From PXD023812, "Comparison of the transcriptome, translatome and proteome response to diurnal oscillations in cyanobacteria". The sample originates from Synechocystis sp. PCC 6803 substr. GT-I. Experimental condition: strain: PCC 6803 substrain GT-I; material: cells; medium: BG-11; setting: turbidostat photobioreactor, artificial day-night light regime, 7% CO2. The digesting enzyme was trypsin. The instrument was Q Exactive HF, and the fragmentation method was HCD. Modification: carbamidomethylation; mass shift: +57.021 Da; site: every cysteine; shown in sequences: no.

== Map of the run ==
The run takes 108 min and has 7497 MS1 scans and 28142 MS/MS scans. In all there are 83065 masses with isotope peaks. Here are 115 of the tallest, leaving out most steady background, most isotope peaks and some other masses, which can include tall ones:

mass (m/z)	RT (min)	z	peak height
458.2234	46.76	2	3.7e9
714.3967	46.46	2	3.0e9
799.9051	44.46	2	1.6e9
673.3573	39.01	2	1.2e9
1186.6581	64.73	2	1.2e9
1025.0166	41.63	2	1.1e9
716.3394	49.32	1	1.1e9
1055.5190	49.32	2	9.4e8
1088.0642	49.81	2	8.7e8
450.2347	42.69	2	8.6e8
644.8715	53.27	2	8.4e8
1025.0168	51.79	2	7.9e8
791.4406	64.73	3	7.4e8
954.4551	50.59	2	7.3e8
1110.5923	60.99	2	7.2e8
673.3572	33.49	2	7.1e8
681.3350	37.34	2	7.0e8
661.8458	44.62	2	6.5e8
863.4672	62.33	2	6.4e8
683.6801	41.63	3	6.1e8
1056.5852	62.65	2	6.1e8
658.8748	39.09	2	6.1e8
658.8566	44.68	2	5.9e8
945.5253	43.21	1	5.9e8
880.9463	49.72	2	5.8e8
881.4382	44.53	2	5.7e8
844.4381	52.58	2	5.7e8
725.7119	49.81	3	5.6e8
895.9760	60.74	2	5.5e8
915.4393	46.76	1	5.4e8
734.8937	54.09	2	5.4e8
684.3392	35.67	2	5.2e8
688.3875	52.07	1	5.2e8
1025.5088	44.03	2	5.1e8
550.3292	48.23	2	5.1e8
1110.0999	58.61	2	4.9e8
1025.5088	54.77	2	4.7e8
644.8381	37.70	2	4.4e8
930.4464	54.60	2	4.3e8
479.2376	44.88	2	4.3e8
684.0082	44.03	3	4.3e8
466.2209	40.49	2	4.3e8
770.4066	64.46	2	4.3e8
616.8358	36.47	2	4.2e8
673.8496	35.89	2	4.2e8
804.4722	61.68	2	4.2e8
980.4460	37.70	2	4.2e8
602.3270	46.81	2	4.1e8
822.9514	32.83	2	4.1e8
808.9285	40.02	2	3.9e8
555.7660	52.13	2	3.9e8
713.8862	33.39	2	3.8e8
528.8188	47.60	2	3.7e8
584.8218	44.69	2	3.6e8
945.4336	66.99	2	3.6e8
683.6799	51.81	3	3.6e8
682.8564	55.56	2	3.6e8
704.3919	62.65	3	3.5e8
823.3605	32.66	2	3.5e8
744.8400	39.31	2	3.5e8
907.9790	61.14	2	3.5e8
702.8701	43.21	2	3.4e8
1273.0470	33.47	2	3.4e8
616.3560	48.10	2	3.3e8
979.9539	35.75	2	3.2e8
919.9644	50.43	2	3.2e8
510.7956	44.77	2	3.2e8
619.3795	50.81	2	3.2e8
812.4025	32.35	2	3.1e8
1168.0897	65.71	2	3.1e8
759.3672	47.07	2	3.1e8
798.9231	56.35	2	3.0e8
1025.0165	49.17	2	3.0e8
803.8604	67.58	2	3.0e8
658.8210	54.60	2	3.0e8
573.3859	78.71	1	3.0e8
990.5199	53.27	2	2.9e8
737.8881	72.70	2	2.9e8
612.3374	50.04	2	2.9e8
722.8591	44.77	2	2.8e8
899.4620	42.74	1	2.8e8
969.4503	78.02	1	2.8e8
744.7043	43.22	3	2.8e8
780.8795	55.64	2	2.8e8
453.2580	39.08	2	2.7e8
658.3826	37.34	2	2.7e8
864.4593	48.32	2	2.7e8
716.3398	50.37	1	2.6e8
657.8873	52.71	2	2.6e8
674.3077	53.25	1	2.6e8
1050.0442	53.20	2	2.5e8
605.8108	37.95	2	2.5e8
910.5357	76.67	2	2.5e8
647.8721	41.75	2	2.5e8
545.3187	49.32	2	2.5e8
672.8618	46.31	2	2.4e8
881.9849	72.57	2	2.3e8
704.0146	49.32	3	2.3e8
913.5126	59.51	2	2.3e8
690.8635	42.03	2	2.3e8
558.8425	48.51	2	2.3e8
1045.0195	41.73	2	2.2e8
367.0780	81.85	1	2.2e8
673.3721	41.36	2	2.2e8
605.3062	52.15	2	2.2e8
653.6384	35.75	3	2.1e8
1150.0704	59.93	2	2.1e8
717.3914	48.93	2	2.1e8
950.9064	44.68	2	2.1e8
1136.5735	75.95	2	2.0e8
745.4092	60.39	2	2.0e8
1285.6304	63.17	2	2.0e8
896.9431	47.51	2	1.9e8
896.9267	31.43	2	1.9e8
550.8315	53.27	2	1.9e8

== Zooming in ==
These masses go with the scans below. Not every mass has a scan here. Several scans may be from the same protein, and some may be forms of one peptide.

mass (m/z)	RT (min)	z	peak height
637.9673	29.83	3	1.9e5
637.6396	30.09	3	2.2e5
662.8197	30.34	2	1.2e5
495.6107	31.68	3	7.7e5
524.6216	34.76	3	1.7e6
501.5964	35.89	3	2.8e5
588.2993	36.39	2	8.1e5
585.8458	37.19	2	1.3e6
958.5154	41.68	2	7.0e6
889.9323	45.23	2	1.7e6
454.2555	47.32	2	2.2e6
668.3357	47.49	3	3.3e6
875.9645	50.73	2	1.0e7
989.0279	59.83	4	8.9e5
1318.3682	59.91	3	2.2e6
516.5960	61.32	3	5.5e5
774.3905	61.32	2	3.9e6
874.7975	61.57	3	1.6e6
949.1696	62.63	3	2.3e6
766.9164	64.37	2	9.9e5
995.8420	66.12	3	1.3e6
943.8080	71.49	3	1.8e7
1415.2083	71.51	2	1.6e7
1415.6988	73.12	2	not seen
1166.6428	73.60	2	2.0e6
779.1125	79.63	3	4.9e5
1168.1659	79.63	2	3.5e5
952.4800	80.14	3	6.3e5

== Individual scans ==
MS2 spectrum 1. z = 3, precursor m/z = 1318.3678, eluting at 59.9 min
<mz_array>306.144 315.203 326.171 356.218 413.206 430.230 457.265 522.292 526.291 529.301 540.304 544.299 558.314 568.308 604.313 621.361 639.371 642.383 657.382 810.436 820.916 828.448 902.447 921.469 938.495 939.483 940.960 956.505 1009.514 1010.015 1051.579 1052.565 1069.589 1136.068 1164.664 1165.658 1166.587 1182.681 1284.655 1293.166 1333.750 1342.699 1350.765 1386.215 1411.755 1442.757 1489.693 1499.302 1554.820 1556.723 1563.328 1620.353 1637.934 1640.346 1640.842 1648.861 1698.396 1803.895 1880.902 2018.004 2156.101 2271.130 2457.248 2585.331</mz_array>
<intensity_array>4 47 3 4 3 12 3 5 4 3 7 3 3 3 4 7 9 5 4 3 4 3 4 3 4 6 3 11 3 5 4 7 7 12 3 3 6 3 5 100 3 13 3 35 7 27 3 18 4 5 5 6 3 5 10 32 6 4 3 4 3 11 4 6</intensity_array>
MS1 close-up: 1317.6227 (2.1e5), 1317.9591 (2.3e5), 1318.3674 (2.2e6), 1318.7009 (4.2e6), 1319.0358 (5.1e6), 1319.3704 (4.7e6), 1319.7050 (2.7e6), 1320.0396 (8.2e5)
Assigned peaks: 315.20 y3 +PAK; 430.23 y4 +D; 529.30 y5 +V; 642.38 y6 +L; 1411.76 y12; 820.92 y15(2+) +GGD; 1803.90 y16 +Y; 902.45 y16(2+); 2018.00 y18 +TL; 1009.51 y18(2+); 1166.59 y21(2+) +SQV; 2585.33 y24 +PGV; 1293.17 y24(2+); 1342.70 y25(2+) +V; 1386.22 y26(2+) +S; 1442.76 y27(2+) +L; 1499.30 y28(2+) +L; 1563.33 y29(2+) +Q; 1620.35 y30(2+) +N; 1648.86 y31(2+) +G; 1698.40 y32(2+) +V; 356.22 b3 +LLE; 457.27 b4 +T; 558.31 b5 +T; 657.38 b6 +V; 828.45 b8 +GN; 956.51 b9 +Q; 1069.59 b10 +L; 1182.68 b11 +L; 413.21 y4-17; 1284.66 y24-17(2+); 1554.82 y29-17(2+); 1640.35 y31-17(2+); 540.30 b5-18; 639.37 b6-18; 810.44 b8-18; 938.50 b9-18; 939.48 b9-17; 1051.58 b10-18; 1052.57 b10-17; 1164.66 b11-18; 1165.66 b11-17; 1350.77 b13-18; 568.31 int PGVSQV; 1010.02 y18(2+) iso1; 1640.84 y31-17(2+) iso1
Proposed peptide: LLETTVGNQLLSVPGVSQVTLYGGDERQEQVLVDPAK
Confidence in the match: firm, 99%
Protein: Cation or drug efflux system protein (slr0794, Q55935)

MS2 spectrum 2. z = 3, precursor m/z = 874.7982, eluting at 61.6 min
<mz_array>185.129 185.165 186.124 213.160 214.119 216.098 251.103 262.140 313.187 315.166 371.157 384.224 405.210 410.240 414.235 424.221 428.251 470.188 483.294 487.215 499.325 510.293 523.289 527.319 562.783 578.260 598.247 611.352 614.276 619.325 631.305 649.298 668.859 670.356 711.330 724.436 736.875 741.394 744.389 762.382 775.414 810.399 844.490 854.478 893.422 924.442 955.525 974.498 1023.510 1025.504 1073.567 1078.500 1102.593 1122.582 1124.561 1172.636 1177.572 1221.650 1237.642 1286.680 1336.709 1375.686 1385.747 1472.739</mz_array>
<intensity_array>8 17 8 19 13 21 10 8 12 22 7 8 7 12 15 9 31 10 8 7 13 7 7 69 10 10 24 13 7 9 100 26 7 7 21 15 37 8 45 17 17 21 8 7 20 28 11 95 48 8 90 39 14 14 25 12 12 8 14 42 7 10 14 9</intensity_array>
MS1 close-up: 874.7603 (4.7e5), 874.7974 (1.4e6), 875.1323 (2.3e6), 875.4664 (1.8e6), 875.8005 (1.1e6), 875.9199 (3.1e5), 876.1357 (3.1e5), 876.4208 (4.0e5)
Assigned peaks: 405.21 y3 +TER; 631.31 y5 +PE; 744.39 y6 +L; 974.50 y8 +VM; 1073.57 y9 +V; 1172.64 y10 +V; 1286.68 y11 +N; 1385.75 y12 +V; 213.16 b2 +IV; 428.25 b4 +SQ; 527.32 b5 +V; 1124.56 b10; 1237.64 b11 +L; 1336.71 b12 +V; 614.28 y5-17; 410.24 b4-18; 510.29 b5-17; 185.17 a2; 499.33 a5; 186.12 int VN-28; 214.12 int VN; 216.10 int SQ; 313.19 int VNV; 315.17 int VSQ; 414.24 int VSQV; 470.19 int PEDQ; 598.25 int PEDQQ; 711.33 int PEDQQL
Proposed peptide: IVSQVPEDQQLVNVVVMLPETER
Confidence in the match: firm, 99%
Protein: Cation or drug efflux system protein (slr0794, Q55935)

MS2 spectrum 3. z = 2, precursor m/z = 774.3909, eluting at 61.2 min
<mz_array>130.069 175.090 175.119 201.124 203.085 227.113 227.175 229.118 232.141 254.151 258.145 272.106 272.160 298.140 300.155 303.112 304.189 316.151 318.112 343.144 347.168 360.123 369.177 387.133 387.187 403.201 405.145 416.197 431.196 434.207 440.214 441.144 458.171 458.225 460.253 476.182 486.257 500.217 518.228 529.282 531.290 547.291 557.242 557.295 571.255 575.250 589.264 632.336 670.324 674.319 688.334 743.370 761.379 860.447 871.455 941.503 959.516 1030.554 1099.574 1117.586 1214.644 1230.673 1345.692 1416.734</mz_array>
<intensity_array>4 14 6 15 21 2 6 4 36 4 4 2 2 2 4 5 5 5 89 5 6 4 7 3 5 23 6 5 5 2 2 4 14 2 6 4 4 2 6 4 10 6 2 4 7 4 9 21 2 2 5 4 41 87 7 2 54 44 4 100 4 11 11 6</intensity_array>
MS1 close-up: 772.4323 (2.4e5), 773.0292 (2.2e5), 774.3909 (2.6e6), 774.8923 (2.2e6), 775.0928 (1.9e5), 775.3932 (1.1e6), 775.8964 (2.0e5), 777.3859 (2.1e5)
Assigned peaks: 175.12 y1 +R; 232.14 y2 +G; 347.17 y3 +N(+0.98); 460.25 y4 +L; 531.29 y5 +A; 632.34 y6 +T; 761.38 y7 +E; 860.45 y8 +V; 959.52 y9 +V; 1030.55 y10 +A; 1117.59 y11 +S; 1230.67 y12 +I; 1345.69 y13 +D; 1416.73 y14 +A; 203.09 b2 +MA; 318.11 b3 +D; 431.20 b4 +I; 518.23 b5 +S; 589.26 b6 +A; 688.33 b7 +V; 743.37 y7-18; 941.50 y9-18; 1099.57 y11-18; 500.22 b5-18; 571.26 b6-18; 670.32 b7-18; 175.09 a2; 403.20 a4; 201.12 int IS; 229.12 int DI; 254.15 int ISA-18; 258.15 int SAV; 272.16 int ISA; 298.14 int DIS-18; 300.16 int ADI; 316.15 int DIS; 387.19 int ADIS
Proposed peptide: MADISAVVETALN(+0.98)GR
Confidence in the match: firm, 99%
Protein: Cation or drug efflux system protein (slr0794, Q55935)

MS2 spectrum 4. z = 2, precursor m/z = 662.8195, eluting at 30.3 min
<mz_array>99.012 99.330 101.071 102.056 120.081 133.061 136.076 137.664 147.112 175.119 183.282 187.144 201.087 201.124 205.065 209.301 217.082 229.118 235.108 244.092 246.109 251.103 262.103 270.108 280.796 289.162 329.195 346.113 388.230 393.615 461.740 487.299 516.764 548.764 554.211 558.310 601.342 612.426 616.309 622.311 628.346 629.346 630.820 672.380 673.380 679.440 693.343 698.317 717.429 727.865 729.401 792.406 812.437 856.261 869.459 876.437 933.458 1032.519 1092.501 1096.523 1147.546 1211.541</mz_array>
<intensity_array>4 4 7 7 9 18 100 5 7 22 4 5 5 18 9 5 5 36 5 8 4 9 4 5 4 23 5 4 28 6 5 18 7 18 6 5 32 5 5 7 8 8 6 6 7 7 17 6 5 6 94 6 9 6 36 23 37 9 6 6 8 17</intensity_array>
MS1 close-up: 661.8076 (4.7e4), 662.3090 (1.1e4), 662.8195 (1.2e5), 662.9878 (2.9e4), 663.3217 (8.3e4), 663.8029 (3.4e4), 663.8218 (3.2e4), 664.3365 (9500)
Assigned peaks: 175.12 y1 +R; 289.16 y2 +N; 388.23 y3 +V; 487.30 y4 +V; 601.34 y5 +N; 672.38 y6 +A; 729.40 y7 +G; 876.44 y8 +M(+15.99); 933.46 y9 +G; 1096.52 y10 +Y; 548.76 y10(2+); 1211.54 y11 +D; 229.12 b2 +ID; 812.44 y8-64; 869.46 y9-64; 1032.52 y10-64; 516.76 y10-64(2+); 1147.55 y11-64; 201.12 a2; 630.82 parent-64(2+); 205.07 int GM(+15.99); 136.08 immonium Y
Proposed peptide: IDYGM(+15.99)GANVVNR
Confidence in the match: firm, 99%
Protein: Cation or drug efflux system protein (slr0794, Q55935)

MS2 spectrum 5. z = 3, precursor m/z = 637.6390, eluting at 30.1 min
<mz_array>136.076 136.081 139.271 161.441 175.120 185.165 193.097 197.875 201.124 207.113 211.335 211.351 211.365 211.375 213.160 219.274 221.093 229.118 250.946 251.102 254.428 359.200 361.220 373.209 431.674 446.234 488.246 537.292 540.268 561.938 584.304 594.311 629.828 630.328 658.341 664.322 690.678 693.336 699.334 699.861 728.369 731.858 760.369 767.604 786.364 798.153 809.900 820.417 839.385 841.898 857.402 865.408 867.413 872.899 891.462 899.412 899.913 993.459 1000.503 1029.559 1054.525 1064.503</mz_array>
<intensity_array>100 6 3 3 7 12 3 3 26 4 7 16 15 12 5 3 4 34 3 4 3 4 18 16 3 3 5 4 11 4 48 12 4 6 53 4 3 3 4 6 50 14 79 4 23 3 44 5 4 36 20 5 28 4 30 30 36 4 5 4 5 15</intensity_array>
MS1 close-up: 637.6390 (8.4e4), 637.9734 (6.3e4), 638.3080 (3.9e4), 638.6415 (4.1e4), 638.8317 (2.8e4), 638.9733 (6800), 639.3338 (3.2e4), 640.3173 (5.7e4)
Relative to scan 4, this peptide measures about 586.27 Da heavier. The peaks in common include that scan's b2 and y1. Shifted by that mass, divided by the ion's charge: that scan's y10(2+) to 841.90 (y15(2+) here).
Assigned peaks: 175.12 y1 +R; 361.22 y3 +VS; 537.29 y9(2+); 594.31 y10(2+) +N; 629.83 y11(2+) +A; 658.34 y12(2+) +G; 731.86 y13(2+) +M(+15.99); 760.37 y14(2+) +G; 841.90 y15(2+) +Y; 899.41 y16(2+) +D; 229.12 b2 +ID; 699.86 y13-64(2+); 728.37 y14-64(2+); 809.90 y15-64(2+); 867.41 y16-64(2+); 201.12 a2; 193.10 int YG-28; 221.09 int YG; 136.08 immonium Y; 630.33 y11(2+) iso1; 899.91 y16(2+) iso1
Proposed peptide: IDYGM(+15.99)GANVVNREDVSR
Confidence in the match: firm, 99%
Protein: Cation or drug efflux system protein (slr0794, Q55935)

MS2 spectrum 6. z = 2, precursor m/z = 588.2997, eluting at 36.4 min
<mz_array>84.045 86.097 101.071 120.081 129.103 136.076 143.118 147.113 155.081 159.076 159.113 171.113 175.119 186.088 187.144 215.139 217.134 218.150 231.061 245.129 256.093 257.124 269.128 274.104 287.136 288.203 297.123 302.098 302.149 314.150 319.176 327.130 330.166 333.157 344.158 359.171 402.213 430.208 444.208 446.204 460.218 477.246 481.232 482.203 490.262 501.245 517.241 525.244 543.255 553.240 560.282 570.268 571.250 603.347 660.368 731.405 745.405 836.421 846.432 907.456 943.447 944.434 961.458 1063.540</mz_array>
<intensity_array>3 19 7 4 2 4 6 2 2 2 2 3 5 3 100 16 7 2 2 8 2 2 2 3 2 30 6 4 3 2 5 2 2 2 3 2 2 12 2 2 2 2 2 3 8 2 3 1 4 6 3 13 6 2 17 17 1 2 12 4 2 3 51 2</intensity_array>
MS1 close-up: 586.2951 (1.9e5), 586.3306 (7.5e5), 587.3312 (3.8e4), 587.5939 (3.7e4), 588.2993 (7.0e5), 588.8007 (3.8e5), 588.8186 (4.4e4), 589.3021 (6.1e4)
Assigned peaks: 175.12 y1 +R; 288.20 y2 +I; 490.26 y4 +SD; 603.35 y5 +I; 660.37 y6 +G; 731.41 y7 +A; 846.43 y8 +N(+0.98); 961.46 y9 +N(+0.98); 481.23 y9(2+); 215.14 b2 +TL; 330.17 b3 +N(+0.98); 943.45 y9-18; 944.43 y9-17; 187.14 a2; 143.12 int GI-28; 171.11 int GI; 231.06 int N(+0.98)N(+0.98); 302.10 int N(+0.98)N(+0.98)A; 86.10 immonium L/I
Proposed peptide: TLN(+0.98)N(+0.98)AGISDIR
Confidence in the match: firm, 99%
Protein: Small ribosomal subunit protein uS3 (rpsC, P73314)

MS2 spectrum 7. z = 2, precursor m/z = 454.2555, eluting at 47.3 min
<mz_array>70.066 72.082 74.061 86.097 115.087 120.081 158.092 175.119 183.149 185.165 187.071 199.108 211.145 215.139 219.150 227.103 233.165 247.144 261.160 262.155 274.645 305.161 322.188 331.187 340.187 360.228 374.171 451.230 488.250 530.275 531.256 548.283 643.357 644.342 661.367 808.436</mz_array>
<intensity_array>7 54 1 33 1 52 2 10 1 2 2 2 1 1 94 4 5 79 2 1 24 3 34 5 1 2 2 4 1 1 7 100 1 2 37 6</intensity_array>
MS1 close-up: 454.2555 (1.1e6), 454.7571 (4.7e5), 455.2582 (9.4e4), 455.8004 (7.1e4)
Assigned peaks: 175.12 y1 +R; 322.19 y2 +F; 451.23 y3 +E; 548.28 y4 +P; 274.65 y4(2+); 661.37 y5 +L; 331.19 y5(2+); 808.44 y6 +F; 247.14 b2 +VF; 360.23 b3 +L; 158.09 y1-17; 305.16 y2-17; 530.28 y4-18; 531.26 y4-17; 643.36 y5-18; 644.34 y5-17; 219.15 a2; 183.15 int LP-28; 199.11 int PE-28; 211.15 int LP; 227.10 int PE; 233.17 int FL-28; 261.16 int FL; 340.19 int LPE; 374.17 int PEF; 70.07 immonium P; 72.08 immonium V; 86.10 immonium L/I; 120.08 immonium F
Proposed peptide: VFLPEFR
Confidence in the match: firm, 99%
Protein: Cation or drug efflux system protein (slr0794, Q55935)

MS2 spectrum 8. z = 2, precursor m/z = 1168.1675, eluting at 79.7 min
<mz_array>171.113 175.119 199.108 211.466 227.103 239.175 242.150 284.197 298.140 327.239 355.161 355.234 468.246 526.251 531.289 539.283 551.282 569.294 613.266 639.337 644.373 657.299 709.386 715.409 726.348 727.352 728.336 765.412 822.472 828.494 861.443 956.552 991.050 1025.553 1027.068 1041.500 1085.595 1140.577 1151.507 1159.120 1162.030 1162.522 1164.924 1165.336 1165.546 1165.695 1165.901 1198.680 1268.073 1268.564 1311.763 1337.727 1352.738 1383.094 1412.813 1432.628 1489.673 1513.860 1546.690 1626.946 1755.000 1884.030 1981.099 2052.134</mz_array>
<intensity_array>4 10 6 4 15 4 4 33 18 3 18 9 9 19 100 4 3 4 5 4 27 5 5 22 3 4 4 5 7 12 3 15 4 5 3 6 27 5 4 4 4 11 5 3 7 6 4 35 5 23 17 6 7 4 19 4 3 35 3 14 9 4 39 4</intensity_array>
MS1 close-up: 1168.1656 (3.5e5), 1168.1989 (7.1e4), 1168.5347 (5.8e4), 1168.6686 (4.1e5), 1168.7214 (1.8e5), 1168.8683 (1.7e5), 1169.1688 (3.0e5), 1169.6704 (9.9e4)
Assigned peaks: 175.12 y1 +R; 531.29 y5; 644.37 y6 +L; 715.41 y7 +A; 828.49 y8 +L; 956.55 y9 +Q; 1085.60 y10 +E; 1198.68 y11 +L; 1311.76 y12 +L; 1412.81 y13 +T; 1513.86 y14 +T; 1626.95 y15 +L; 1755.00 y16 +Q; 1884.03 y17 +E; 1981.10 y18 +P; 991.05 y18(2+); 2052.13 y19 +A; 171.11 b2 +GL; 284.20 b3 +I; 355.23 b4 +A; 709.39 b7 +PEQ; 822.47 b8 +L; 327.24 a4; 199.11 int PE-28; 227.10 int PE; 242.15 int QL; 298.14 int APE; 355.16 int PEQ; 468.25 int PEQL; 569.29 int PEQLT
Proposed peptide: GLIAPEQLTTLLEQLALPSTAR
Confidence in the match: firm, 99%
Protein: Ribosomal RNA small subunit methyltransferase A (rsmA, P72666)

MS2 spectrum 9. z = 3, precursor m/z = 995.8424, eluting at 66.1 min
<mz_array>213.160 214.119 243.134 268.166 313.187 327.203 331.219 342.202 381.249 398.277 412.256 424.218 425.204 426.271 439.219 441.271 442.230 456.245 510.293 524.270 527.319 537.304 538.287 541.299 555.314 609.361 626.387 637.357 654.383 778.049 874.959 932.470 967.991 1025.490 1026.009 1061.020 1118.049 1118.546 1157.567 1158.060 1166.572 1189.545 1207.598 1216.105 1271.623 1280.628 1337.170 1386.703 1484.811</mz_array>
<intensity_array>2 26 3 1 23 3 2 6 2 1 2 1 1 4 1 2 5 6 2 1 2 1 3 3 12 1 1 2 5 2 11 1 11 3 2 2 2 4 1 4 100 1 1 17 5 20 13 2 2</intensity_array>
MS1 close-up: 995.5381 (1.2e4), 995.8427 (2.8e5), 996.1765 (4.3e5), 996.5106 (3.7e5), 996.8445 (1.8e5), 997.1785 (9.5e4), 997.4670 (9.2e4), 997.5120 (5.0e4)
Assigned peaks: 331.22 y2 +RR; 874.96 y15(2+); 932.47 y16(2+) +D; 967.99 y17(2+) +A; 1061.02 y19(2+) +AD; 1118.05 y20(2+) +N; 1166.57 y21(2+) +P; 1216.11 y22(2+) +V; 1280.63 y23(2+) +E; 1337.17 y24(2+) +I; 1386.70 y25(2+) +V; 214.12 b2 +VN; 313.19 b3 +V; 426.27 b4 +I; 555.31 b5 +E; 654.38 b6 +V; 342.20 y5-18(2+); 1157.57 y21-18(2+); 1158.06 y21-17(2+); 1207.60 y22-17(2+); 1271.62 y23-18(2+); 537.30 b5-18; 538.29 b5-17; 637.36 b6-17; 398.28 a4; 527.32 a5; 626.39 a6; 213.16 int VI; 243.13 int IE; 327.20 int NVI; 441.27 int VIEV; 456.25 int NVIE; 1118.55 y20(2+) iso1
Proposed peptide: VNVIEVPNADADAALMAEYIGQQLERR
Confidence in the match: good, 90%
Protein: Small ribosomal subunit protein uS3 (rpsC, P73314)

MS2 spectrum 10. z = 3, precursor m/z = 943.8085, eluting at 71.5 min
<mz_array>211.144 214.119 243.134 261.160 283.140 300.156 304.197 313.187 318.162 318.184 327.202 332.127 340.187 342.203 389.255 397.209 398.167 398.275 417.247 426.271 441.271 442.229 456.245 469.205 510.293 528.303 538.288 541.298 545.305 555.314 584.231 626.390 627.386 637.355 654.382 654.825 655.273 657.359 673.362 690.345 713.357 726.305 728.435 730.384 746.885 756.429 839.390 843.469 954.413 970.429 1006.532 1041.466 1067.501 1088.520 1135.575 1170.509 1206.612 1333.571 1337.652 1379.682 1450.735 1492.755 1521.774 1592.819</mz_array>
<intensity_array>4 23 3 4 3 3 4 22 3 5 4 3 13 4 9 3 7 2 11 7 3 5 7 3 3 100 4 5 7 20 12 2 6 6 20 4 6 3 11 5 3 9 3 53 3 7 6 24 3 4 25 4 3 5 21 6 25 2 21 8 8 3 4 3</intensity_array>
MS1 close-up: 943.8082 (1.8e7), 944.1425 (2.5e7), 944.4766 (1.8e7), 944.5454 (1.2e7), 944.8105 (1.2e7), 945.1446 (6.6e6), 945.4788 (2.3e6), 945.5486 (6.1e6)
Against scan 9, the neutral mass is about 156.10 Da lighter. Recurring here: scan 9's b2, b3, b4, b5 and b6. Shifted by that mass, divided by the ion's charge: scan 9's y21(2+) to 1088.52 (y20(2+) here).
Assigned peaks: 417.25 y3 +LER; 545.31 y4 +Q; 673.36 y5 +Q; 730.38 y6 +G; 843.47 y7 +I; 1006.53 y8 +Y; 1135.58 y9 +E; 1206.61 y10 +A; 1337.65 y11 +M; 1450.74 y12 +L; 1521.77 y13 +A; 1592.82 y14 +A; 1088.52 y20(2+); 214.12 b2 +VN; 313.19 b3 +V; 426.27 b4 +I; 555.31 b5 +E; 654.38 b6 +V; 1379.68 b14; 1492.76 b15 +L; 713.36 y6-17; 538.29 b5-17; 637.36 b6-17; 398.28 a4; 626.39 a6; 243.13 int IE; 283.14 int PNA; 327.20 int NVI; 332.13 int MAE; 342.20 int VIE; 398.17 int PNAD; 441.27 int VIEV; 456.25 int NVIE; 469.21 int PNADA; 584.23 int PNADAD
Proposed peptide: VNVIEVPNADADAALMAEYIGQQLER
Confidence in the match: firm, 99%
Protein: Small ribosomal subunit protein uS3 (rpsC, P73314)

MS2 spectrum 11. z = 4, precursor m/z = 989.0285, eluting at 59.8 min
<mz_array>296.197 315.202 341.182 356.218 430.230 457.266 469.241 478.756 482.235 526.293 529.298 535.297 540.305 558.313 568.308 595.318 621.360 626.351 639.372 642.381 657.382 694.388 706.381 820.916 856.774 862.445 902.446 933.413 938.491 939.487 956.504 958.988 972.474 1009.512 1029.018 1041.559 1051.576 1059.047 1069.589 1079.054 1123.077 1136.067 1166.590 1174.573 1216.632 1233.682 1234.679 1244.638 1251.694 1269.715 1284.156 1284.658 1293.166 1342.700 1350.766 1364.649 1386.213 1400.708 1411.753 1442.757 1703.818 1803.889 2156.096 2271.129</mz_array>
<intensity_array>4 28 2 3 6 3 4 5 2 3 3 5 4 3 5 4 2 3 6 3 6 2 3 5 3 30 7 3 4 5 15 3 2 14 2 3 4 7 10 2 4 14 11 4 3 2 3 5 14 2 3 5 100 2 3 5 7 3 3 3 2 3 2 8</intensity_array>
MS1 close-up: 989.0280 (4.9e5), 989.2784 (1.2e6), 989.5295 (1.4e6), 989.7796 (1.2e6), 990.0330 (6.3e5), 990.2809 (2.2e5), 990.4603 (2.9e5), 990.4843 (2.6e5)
Same neutral mass as scan 1, in a different charge state and at about the same time. Recurring here: scan 1's y16, y16(2+), y18(2+), y21(2+), y24(2+), y25(2+), y26(2+) and y27(2+).
Assigned peaks: 315.20 y3 +PAK; 430.23 y4 +D; 529.30 y5 +V; 642.38 y6 +L; 1411.75 y12; 706.38 y12(2+); 820.92 y15(2+) +GGD; 1803.89 y16 +Y; 902.45 y16(2+); 958.99 y17(2+) +L; 1009.51 y18(2+) +T; 1059.05 y19(2+) +V; 1123.08 y20(2+) +Q; 1166.59 y21(2+) +S; 1244.64 y23(2+) +GV; 1293.17 y24(2+) +P; 862.45 y24(3+); 1342.70 y25(2+) +V; 1386.21 y26(2+) +S; 1442.76 y27(2+) +L; 356.22 b3 +LLE; 457.27 b4 +T; 558.31 b5 +T; 657.38 b6 +V; 956.50 b9 +GNQ; 1069.59 b10 +L; 1269.72 b12 +LS; 1284.16 y24-18(2+); 1284.66 y24-17(2+); 540.31 b5-18; 639.37 b6-18; 938.49 b9-18; 939.49 b9-17; 1051.58 b10-18; 1251.69 b12-18; 1350.77 b13-18; 341.18 int SVPG; 469.24 int PGVSQ; 568.31 int PGVSQV
Proposed peptide: LLETTVGNQLLSVPGVSQVTLYGGDERQEQVLVDPAK
Confidence in the match: firm, 99%
Protein: Cation or drug efflux system protein (slr0794, Q55935)

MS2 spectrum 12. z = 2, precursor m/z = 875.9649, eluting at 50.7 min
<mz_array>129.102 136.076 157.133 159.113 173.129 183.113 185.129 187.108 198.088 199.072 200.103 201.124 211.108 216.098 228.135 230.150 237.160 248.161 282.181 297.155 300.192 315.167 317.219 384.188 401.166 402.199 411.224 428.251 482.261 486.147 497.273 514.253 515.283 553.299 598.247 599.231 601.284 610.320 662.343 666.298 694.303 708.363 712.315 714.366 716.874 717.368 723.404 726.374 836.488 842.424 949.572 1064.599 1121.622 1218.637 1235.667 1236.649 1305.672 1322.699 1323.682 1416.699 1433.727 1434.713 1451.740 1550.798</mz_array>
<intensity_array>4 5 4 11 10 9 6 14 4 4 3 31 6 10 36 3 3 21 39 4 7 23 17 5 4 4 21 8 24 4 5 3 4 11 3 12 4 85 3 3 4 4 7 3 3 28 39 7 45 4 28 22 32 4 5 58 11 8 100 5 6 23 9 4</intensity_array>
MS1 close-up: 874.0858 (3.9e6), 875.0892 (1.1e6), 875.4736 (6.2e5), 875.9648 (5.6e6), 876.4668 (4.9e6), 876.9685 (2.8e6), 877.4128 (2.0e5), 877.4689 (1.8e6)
Assigned peaks: none
Proposed peptide: none found

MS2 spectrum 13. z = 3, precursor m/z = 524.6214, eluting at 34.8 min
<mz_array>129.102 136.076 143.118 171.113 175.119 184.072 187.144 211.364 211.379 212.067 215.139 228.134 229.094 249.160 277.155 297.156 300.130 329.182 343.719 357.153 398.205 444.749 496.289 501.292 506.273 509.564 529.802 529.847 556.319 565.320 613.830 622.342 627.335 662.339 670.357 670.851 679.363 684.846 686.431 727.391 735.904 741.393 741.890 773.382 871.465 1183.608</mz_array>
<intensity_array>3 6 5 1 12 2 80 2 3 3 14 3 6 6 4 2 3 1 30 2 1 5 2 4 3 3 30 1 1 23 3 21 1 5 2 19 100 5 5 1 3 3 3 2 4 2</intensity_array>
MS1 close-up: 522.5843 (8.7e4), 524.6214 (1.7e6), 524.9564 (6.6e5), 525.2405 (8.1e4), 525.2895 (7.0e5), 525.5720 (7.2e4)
Relative to scan 6, this peptide measures about 396.26 Da heavier. Shared peaks include scan 6's b2 and y1. Moved by the same mass, divided by the ion's charge: that scan's y9(2+) to 679.36 (y12(2+) here).
Assigned peaks: 175.12 y1 +R; 686.43 y5; 343.72 y5(2+); 444.75 y7(2+) +SD; 501.29 y8(2+) +I; 529.80 y9(2+) +G; 565.32 y10(2+) +A; 622.34 y11(2+) +N; 679.36 y12(2+) +N; 735.90 y13(2+) +L; 215.14 b2 +TL; 329.18 b3 +N; 556.32 y4-17; 871.47 y7-17; 613.83 y11-17(2+); 670.36 y12-18(2+); 670.85 y12-17(2+); 727.39 y13-17(2+); 187.14 a2; 143.12 int GI-28; 171.11 int GI; 228.13 int LN; 229.09 int NN; 300.13 int NNA; 357.15 int NNAG
Proposed peptide: TLNNAGISDIRIER
Confidence in the match: firm, 99%
Protein: Small ribosomal subunit protein uS3 (rpsC, P73314)

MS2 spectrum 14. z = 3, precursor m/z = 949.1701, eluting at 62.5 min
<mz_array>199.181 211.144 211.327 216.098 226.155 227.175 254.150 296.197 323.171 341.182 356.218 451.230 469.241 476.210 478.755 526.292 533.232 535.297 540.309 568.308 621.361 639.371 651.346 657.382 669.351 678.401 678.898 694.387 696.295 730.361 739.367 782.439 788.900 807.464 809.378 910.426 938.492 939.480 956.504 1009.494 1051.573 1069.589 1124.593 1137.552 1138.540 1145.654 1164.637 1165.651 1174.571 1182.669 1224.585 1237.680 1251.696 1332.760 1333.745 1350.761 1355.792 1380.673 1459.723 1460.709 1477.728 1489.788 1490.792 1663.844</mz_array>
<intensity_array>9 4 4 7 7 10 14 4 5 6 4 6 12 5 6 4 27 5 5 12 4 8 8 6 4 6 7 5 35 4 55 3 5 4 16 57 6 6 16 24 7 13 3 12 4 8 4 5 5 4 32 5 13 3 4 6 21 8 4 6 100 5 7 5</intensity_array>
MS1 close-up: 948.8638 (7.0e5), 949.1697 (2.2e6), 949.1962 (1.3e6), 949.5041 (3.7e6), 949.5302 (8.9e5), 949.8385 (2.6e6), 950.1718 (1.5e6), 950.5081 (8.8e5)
Compared with scan 1, this peptide measures about 1107.59 Da lighter. The peaks in common include that scan's b3, b6, b9, b10 and b11. Shifted by that mass, divided by the ion's charge: scan 1's y16 to 696.30 (y6 here), y18 to 910.43 (y8 here), y24 to 1477.73 (y14 here), y24(2+) to 739.37 (y14(2+) here), y25(2+) to 788.90 (y15(2+) here).
Assigned peaks: 476.21 y4; 533.23 y5 +G; 696.30 y6 +Y; 809.38 y7 +L; 910.43 y8 +T; 1009.49 y9 +V; 1137.55 y10 +Q; 1224.59 y11 +S; 1380.67 y13 +GV; 1477.73 y14 +P; 739.37 y14(2+); 788.90 y15(2+) +V; 227.18 b2 +LL; 356.22 b3 +E; 657.38 b6 +TTV; 956.50 b9 +GNQ; 1069.59 b10 +L; 1182.67 b11 +L; 1459.72 y14-18; 1460.71 y14-17; 730.36 y14-18(2+); 639.37 b6-18; 938.49 b9-18; 939.48 b9-17; 1051.57 b10-18; 1165.65 b11-17; 1251.70 b12-18; 1350.76 b13-18; 199.18 a2; 216.10 int SQ; 254.15 int VPG; 341.18 int SVPG; 469.24 int PGVSQ; 568.31 int PGVSQV
Proposed peptide: LLETTVGNQLLSVPGVSQVTLYGGDER
Confidence in the match: firm, 99%
Protein: Cation or drug efflux system protein (slr0794, Q55935)

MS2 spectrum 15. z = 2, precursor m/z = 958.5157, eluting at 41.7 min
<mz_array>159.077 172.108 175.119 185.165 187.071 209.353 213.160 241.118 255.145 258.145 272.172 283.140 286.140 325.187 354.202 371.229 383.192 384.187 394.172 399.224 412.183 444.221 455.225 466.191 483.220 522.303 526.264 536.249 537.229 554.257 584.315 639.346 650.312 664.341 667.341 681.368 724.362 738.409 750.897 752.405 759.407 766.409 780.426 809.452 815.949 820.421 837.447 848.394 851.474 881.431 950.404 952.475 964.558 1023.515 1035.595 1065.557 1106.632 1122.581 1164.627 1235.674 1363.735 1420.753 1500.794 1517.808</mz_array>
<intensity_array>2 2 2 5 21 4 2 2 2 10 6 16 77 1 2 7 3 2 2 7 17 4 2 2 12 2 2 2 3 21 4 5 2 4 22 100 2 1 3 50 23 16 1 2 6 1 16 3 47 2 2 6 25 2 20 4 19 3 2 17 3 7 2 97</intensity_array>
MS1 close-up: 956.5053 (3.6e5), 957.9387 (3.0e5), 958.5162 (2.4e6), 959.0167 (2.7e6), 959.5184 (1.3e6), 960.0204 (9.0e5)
Assigned peaks: 175.12 y1 +R; 272.17 y2 +P; 584.32 y5 +PSQ; 752.41 y7 +AP; 851.47 y8 +V; 964.56 y9 +I; 1035.60 y10 +A; 1106.63 y11 +A; 1363.74 y13 +QE; 1420.75 y14 +G; 1517.81 y15 +P; 759.41 y15(2+); 815.95 y16(2+) +I; 187.07 b2 +GE; 286.14 b3 +V; 399.22 b4 +I; 881.43 b9; 952.48 b10 +A; 1065.56 b11 +I; 1164.63 b12 +V; 1235.67 b13 +A; 255.15 y2-17; 1500.79 y15-17; 750.90 y15-17(2+); 159.08 a2; 258.15 a3; 371.23 a4; 185.17 int VI-28; 213.16 int VI; 283.14 int PGQ; 412.18 int PGQE; 483.22 int PGQEA; 554.26 int PGQEAA
Proposed peptide: GEVIPGQEAAIVAPPSQPR
Confidence in the match: firm, 99%
Protein: Small ribosomal subunit protein uS3 (rpsC, P73314)

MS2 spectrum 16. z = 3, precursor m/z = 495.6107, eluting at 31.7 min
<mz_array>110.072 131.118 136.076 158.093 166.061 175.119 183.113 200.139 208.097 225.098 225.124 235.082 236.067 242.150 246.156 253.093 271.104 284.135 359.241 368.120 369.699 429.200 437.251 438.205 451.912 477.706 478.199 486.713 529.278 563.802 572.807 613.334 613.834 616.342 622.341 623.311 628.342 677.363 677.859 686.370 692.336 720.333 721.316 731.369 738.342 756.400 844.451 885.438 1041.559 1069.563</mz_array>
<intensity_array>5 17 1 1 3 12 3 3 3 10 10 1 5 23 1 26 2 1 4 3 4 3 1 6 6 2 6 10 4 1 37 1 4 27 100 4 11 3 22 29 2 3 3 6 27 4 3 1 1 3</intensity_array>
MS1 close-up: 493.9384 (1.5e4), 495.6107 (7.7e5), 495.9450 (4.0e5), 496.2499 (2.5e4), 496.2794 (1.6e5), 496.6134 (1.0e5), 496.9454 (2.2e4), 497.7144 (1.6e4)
Assigned peaks: 175.12 y1 +R; 246.16 y2 +A; 359.24 y3 +I; 616.34 y6 +GAE; 731.37 y7 +N(+0.98); 844.45 y8 +L; 572.81 y11(2+) +SGR; 622.34 y12(2+) +V; 686.37 y13(2+) +Q; 242.15 b2 +IQ; 158.09 y1-17; 613.33 y12-18(2+); 613.83 y12-17(2+); 677.36 y13-18(2+); 677.86 y13-17(2+); 225.12 b2-17
Proposed peptide: IQVSGRLN(+0.98)GAEIAR
Confidence in the match: firm, 99%
Protein: Small ribosomal subunit protein uS3 (rpsC, P73314)

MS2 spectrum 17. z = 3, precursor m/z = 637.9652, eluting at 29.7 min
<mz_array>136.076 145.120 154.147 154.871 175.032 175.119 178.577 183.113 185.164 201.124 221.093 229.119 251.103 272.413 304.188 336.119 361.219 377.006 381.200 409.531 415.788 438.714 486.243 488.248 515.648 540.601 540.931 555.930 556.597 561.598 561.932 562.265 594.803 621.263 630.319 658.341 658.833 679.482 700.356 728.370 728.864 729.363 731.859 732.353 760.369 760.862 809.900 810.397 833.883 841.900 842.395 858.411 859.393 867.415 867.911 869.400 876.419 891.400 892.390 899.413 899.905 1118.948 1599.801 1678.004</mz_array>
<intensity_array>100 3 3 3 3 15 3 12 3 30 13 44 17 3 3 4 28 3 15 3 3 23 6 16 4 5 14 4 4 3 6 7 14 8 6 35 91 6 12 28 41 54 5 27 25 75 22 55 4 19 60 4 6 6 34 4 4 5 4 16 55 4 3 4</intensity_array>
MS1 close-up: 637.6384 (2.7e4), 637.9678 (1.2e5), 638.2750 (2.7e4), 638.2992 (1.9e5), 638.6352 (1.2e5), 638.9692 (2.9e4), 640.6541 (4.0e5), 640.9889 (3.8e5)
Relative to scan 5, the neutral mass is about 0.98 Da heavier. Shared peaks include that scan's b2, y1 and y3. Shifted by that mass, divided by the ion's charge: that scan's y10(2+) to 594.80, y11(2+) to 630.32, y12(2+) to 658.83, y13(2+) to 732.35, y14(2+) to 760.86.
Assigned peaks: 175.12 y1 +R; 361.22 y3 +VS; 381.20 y6(2+) +RED; 876.42 y7 +N(+0.98); 438.71 y7(2+); 488.25 y8(2+) +V; 594.80 y10(2+) +NV; 630.32 y11(2+) +A; 658.83 y12(2+) +G; 732.35 y13(2+) +M(+15.99); 760.86 y14(2+) +G; 842.40 y15(2+) +Y; 561.93 y15(3+); 899.91 y16(2+) +D; 229.12 b2 +ID; 869.40 b16(2+); 858.41 y7-18; 859.39 y7-17; 700.36 y13-64(2+); 728.86 y14-64(2+); 810.40 y15-64(2+); 833.88 y15-17(2+); 867.91 y16-64(2+); 891.40 y16-17(2+); 201.12 a2; 221.09 int YG; 336.12 int DYG; 136.08 immonium Y; 562.27 y15(3+) iso1; 729.36 y14-64(2+) iso1
Proposed peptide: IDYGM(+15.99)GANVVN(+0.98)REDVSR
Confidence in the match: firm, 98%
Protein: Cation or drug efflux system protein (slr0794, Q55935)

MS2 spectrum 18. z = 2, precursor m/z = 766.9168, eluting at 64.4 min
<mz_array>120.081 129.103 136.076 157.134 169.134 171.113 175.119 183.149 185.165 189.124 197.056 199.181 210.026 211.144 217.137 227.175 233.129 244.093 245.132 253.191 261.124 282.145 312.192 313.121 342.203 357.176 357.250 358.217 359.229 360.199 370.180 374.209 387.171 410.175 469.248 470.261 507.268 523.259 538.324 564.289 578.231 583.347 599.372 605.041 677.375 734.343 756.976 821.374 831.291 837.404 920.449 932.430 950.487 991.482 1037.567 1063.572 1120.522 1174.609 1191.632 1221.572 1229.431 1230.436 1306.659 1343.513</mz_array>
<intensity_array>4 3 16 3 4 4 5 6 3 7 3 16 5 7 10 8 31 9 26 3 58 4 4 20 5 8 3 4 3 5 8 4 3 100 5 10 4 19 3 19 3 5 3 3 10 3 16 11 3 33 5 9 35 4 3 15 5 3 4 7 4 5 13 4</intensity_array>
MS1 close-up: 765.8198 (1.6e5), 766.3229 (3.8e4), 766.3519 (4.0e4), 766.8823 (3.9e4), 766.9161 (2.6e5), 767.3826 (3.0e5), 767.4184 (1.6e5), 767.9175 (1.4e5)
Assigned peaks: 175.12 y1 +R; 360.20 y3 +AN; 507.27 y4 +F; 564.29 y5 +G; 677.38 y6 +L; 837.40 y7 +C; 950.49 y8 +L; 1063.57 y9 +L; 1191.63 y10 +Q; 1306.66 y11 +D; 227.18 b2 +LL; 342.20 b3 +D; 470.26 b4 +Q; 583.35 b5 +L; 1174.61 y10-17; 199.18 a2; 357.18 int LDQ; 120.08 immonium F
Proposed peptide: LLDQLLCLGFANR
Confidence in the match: firm, 99%
Protein: Ribosomal RNA small subunit methyltransferase A (rsmA, P72666)

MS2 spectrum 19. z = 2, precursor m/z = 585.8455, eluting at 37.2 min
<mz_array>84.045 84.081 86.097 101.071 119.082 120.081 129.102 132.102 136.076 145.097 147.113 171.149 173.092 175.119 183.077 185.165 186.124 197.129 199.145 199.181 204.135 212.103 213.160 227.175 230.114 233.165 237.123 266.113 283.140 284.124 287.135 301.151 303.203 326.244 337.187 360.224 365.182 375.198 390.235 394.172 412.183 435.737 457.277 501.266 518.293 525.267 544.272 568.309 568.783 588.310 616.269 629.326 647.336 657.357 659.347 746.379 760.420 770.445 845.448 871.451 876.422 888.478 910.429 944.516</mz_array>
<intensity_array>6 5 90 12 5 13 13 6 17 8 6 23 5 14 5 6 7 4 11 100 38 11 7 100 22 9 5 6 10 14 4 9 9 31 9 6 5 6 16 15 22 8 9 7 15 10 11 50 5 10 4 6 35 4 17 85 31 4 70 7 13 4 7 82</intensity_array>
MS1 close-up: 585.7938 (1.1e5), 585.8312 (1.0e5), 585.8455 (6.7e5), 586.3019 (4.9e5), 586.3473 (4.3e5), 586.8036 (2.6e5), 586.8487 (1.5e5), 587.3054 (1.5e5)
Assigned peaks: 175.12 y1 +R; 375.20 y3 +AE; 588.31 y5 +NV; 659.35 y6 +A; 746.38 y7 +S; 845.45 y8 +V; 944.52 y9 +V; 227.18 b2 +LI; 326.24 b3 +V; 287.14 y2-17; 365.18 y7-17(2+); 199.18 a2; 171.15 int VV-28; 185.17 int IV-28; 199.15 int VV; 213.16 int IV; 84.05 immonium E-18; 86.10 immonium L/I
Proposed peptide: LIVVSANVAER
Confidence in the match: firm, 99%
Protein: Cation or drug efflux system protein (slr0794, Q55935)

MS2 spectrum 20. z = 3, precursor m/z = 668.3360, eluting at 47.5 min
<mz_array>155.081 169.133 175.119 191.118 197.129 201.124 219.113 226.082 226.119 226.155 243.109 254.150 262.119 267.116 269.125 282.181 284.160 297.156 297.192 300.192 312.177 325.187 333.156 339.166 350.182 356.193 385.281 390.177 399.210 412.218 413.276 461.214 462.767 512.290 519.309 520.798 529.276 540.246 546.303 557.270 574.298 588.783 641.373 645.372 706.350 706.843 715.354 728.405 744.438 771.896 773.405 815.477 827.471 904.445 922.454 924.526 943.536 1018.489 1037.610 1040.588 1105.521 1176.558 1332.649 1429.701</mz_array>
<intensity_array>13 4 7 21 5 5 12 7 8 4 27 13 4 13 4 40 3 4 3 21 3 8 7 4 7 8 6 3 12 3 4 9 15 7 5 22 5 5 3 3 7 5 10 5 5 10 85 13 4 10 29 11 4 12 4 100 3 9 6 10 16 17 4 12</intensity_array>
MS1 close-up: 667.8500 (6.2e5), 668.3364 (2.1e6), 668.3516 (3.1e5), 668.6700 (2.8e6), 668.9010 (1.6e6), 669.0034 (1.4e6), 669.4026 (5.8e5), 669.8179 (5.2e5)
Assigned peaks: 175.12 y1 +R; 312.18 y2 +H; 399.21 y3 +S; 512.29 y4 +I; 773.41 y7 +GGF; 904.45 y8 +M; 1018.49 y9 +N; 1105.52 y10 +S; 1176.56 y11 +A; 588.78 y11(2+); 1332.65 y13 +GV; 1429.70 y14 +P; 715.35 y14(2+); 771.90 y15(2+) +L; 219.11 b2 +AF; 333.16 b3 +N; 461.21 b4 +Q; 574.30 b5 +L; 350.18 y6-17(2+); 706.35 y14-18(2+); 706.84 y14-17(2+); 557.27 b5-17; 191.12 a2; 546.30 a5; 155.08 int PG; 201.12 int IS; 243.11 int NQ; 254.15 int PGV; 262.12 int FN; 325.19 int PGVA; 356.19 int NQL; 390.18 int FNQ; 412.22 int PGVAS
Proposed peptide: AFNQLPGVASNMGGFISHR
Confidence in the match: firm, 99%
Protein: Cation or drug efflux system protein (slr0794, Q55935)
Another precursor seems to contribute: MYPQAVWAQIK, charge 2, m/z 667.85; its peaks: 645.37 y5; 744.44 y6; 815.48 y7; 943.54 y8; 1040.59 y9

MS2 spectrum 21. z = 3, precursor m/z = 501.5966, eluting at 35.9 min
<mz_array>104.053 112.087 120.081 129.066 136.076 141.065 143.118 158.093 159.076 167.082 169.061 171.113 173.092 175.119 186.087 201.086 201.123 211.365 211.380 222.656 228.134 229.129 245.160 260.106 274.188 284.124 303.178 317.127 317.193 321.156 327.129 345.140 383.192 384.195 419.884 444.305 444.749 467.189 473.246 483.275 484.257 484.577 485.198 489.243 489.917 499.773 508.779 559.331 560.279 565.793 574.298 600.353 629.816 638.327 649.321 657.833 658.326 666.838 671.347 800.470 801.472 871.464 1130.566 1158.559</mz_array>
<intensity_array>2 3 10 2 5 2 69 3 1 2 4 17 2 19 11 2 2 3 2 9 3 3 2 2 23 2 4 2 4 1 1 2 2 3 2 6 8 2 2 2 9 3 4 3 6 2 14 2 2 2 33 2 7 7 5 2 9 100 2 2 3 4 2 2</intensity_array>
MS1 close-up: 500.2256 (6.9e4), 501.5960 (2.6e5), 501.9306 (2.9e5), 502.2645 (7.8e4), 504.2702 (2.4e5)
Assigned peaks: 175.12 y1 +R; 444.31 y3 +LR; 222.66 y3(2+); 559.33 y4 +D; 444.75 y7(2+) +SIE; 508.78 y8(2+) +Q; 574.30 y9(2+) +M; 638.33 y10(2+) +Q; 666.84 y11(2+) +G; 171.11 b2 +GL; 228.13 b3 +G; 158.09 y1-17; 671.35 y5-17; 871.46 y7-17; 499.77 y8-18(2+); 1130.57 y9-17; 629.82 y10-17(2+); 657.83 y11-18(2+); 658.33 y11-17(2+); 143.12 a2; 186.09 int GQ; 201.12 int SI; 260.11 int QM; 317.13 int GQM; 104.05 immonium M; 112.09 immonium R-17
Proposed peptide: GLGQMQSIEDLRR
Confidence in the match: firm, 99%
Protein: Cation or drug efflux system protein (slr0794, Q55935)

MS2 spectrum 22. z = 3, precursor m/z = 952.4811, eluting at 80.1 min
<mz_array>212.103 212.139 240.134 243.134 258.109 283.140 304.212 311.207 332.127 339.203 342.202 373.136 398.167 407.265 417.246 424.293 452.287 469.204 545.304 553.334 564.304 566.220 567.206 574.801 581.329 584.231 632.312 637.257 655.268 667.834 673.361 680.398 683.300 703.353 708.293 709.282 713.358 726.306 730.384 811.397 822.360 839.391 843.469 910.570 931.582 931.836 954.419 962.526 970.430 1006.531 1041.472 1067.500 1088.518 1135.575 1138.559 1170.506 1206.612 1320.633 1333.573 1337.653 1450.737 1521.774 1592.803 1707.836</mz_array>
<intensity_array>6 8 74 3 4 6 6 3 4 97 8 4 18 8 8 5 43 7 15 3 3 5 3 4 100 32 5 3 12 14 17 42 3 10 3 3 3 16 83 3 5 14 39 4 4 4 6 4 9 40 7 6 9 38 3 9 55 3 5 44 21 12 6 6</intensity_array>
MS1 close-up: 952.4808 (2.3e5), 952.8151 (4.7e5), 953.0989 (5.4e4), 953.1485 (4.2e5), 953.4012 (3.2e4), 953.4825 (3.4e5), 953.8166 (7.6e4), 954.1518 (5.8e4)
Relative to scan 10, the neutral mass is about 26.02 Da heavier. The peaks in common include that scan's y8, y9, y10, y11, y12, y13, y14 and y20(2+). Moved by the same mass: scan 10's b2 to 240.13, b3 to 339.20, b4 to 452.29, b5 to 581.33, b6 to 680.40.
Assigned peaks: 417.25 y3 +LER; 545.30 y4 +Q; 673.36 y5 +Q; 730.38 y6 +G; 843.47 y7 +I; 1006.53 y8 +Y; 1135.58 y9 +E; 1206.61 y10 +A; 1337.65 y11 +M; 1450.74 y12 +L; 1521.77 y13 +A; 1592.80 y14 +A; 1707.84 y15 +D; 1088.52 y20(2+); 240.13 b2 +(+26.02)-VN; 339.20 b3 +V; 452.29 b4 +I; 581.33 b5 +E; 680.40 b6 +V; 962.53 b9 +PNA; 713.36 y6-17; 1320.63 y11-17; 564.30 b5-17; 212.14 a2; 311.21 a3; 424.29 a4; 553.33 a5; 212.10 int PN; 243.13 int IE; 258.11 int ADA; 283.14 int PNA; 332.13 int MAE; 342.20 int VIE; 373.14 int ADAD; 398.17 int PNAD; 469.20 int PNADA; 584.23 int PNADAD
Proposed peptide: (+26.02)-VNVIEVPNADADAALMAEYIGQQLER
Confidence in the match: good, 90%
Protein: Small ribosomal subunit protein uS3 (rpsC, P73314)

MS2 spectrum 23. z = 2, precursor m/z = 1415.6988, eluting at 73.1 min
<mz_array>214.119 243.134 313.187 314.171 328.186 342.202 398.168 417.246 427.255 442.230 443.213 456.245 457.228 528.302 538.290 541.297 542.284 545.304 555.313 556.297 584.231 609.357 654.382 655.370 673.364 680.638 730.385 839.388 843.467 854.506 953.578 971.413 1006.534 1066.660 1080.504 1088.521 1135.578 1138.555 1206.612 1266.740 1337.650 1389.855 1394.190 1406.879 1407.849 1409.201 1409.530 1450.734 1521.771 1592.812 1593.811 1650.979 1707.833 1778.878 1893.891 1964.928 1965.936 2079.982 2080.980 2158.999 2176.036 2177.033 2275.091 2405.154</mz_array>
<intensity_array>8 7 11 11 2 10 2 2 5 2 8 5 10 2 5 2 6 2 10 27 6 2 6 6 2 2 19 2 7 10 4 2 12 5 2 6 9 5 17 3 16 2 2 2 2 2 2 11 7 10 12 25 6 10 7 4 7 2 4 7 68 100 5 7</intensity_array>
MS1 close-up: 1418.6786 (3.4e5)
Compared with scan 10, this peptide measures about 0.98 Da heavier. Recurring here: that scan's y8, y9, y10, y11, y12, y13, y14 and y20(2+). Moved by the same mass: that scan's b3 to 314.17, b4 to 427.26, b5 to 556.30, b6 to 655.37.
Assigned peaks: 417.25 y3 +LER; 545.30 y4 +Q; 673.36 y5 +Q; 730.39 y6 +G; 843.47 y7 +I; 1006.53 y8 +Y; 1135.58 y9 +E; 1206.61 y10 +A; 1337.65 y11 +M; 1450.73 y12 +L; 1521.77 y13 +A; 1592.81 y14 +A; 1707.83 y15 +D; 1778.88 y16 +A; 1893.89 y17 +D; 1964.93 y18 +A; 2176.04 y20 +PN; 1088.52 y20(2+); 2275.09 y21 +V; 314.17 b3 +VN(+0.98)V; 427.26 b4 +I; 556.30 b5 +E; 655.37 b6 +V; 2159.00 y20-17; 538.29 b5-18; 528.30 a5; 243.13 int IE; 328.19 int N(+0.98)VI; 342.20 int VIE; 398.17 int PNAD; 457.23 int N(+0.98)VIE; 584.23 int PNADAD; 1593.81 y14 iso1; 1965.94 y18 iso1; 2177.03 y20 iso1
Proposed peptide: VN(+0.98)VIEVPNADADAALMAEYIGQQLER
Confidence in the match: tentative, 60%
Protein: Small ribosomal subunit protein uS3 (rpsC, P73314), if the peptide is right

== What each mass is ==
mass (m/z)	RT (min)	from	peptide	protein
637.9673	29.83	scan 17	IDYGM(+15.99)GANVVN(+0.98)REDVSR	Cation or drug efflux system protein (Q55935)
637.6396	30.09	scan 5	IDYGM(+15.99)GANVVNREDVSR	Cation or drug efflux system protein (Q55935)
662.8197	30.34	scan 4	IDYGM(+15.99)GANVVNR	Cation or drug efflux system protein (Q55935)
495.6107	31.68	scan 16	IQVSGRLN(+0.98)GAEIAR	rpsC
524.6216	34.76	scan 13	TLNNAGISDIRIER	rpsC
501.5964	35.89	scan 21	GLGQMQSIEDLRR	Cation or drug efflux system protein (Q55935)
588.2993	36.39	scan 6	TLN(+0.98)N(+0.98)AGISDIR	rpsC
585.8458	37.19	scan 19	LIVVSANVAER	Cation or drug efflux system protein (Q55935)
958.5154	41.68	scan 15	GEVIPGQEAAIVAPPSQPR	rpsC
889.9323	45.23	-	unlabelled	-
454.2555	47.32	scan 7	VFLPEFR	Cation or drug efflux system protein (Q55935)
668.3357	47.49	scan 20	AFNQLPGVASNMGGFISHR	Cation or drug efflux system protein (Q55935)
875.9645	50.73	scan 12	unlabelled	-
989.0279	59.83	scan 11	LLETTVGNQLLSVPGVSQVTLYGGDERQEQVLVDPAK	Cation or drug efflux system protein (Q55935)
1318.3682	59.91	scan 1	LLETTVGNQLLSVPGVSQVTLYGGDERQEQVLVDPAK	Cation or drug efflux system protein (Q55935)
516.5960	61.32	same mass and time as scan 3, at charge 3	MADISAVVETALN(+0.98)GR	Cation or drug efflux system protein (Q55935)
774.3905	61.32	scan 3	MADISAVVETALN(+0.98)GR	Cation or drug efflux system protein (Q55935)
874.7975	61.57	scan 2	IVSQVPEDQQLVNVVVMLPETER	Cation or drug efflux system protein (Q55935)
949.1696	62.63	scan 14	LLETTVGNQLLSVPGVSQVTLYGGDER	Cation or drug efflux system protein (Q55935)
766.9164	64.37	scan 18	LLDQLLCLGFANR	rsmA
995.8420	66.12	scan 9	VNVIEVPNADADAALMAEYIGQQLERR	rpsC
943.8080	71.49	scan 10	VNVIEVPNADADAALMAEYIGQQLER	rpsC
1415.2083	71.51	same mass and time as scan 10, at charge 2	VNVIEVPNADADAALMAEYIGQQLER	rpsC
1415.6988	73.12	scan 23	VN(+0.98)VIEVPNADADAALMAEYIGQQLER (uncertain)	rpsC, if the peptide is right
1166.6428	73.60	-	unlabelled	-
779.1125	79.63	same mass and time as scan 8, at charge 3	GLIAPEQLTTLLEQLALPSTAR	rsmA
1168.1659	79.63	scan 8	GLIAPEQLTTLLEQLALPSTAR	rsmA
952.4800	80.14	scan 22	(+26.02)-VNVIEVPNADADAALMAEYIGQQLER	rpsC

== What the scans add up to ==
- Scans 1, 2, 3, 4, 5, 7, 11, 14, 17, 19, 20 and 21: 10 peptides of Cation or drug efflux system protein (slr0794, Q55935). These scans cover residues 165-201, 239-251, 559-565, 647-665, 736-773 and 800-827 of its 1054 residues.
- Scans 6, 9, 10, 13, 15, 16 and 22: 6 peptides of Small ribosomal subunit protein uS3 (rpsC, P73314). These scans cover residues 46-59, 103-129, 153-166 and 207-225 of its 240 residues. Scan 23 may belong here too.
- Scans 8 and 18: 2 peptides of Ribosomal RNA small subunit methyltransferase A (rsmA, P72666). These scans cover residues 218-230 and 240-261 of its 284 residues.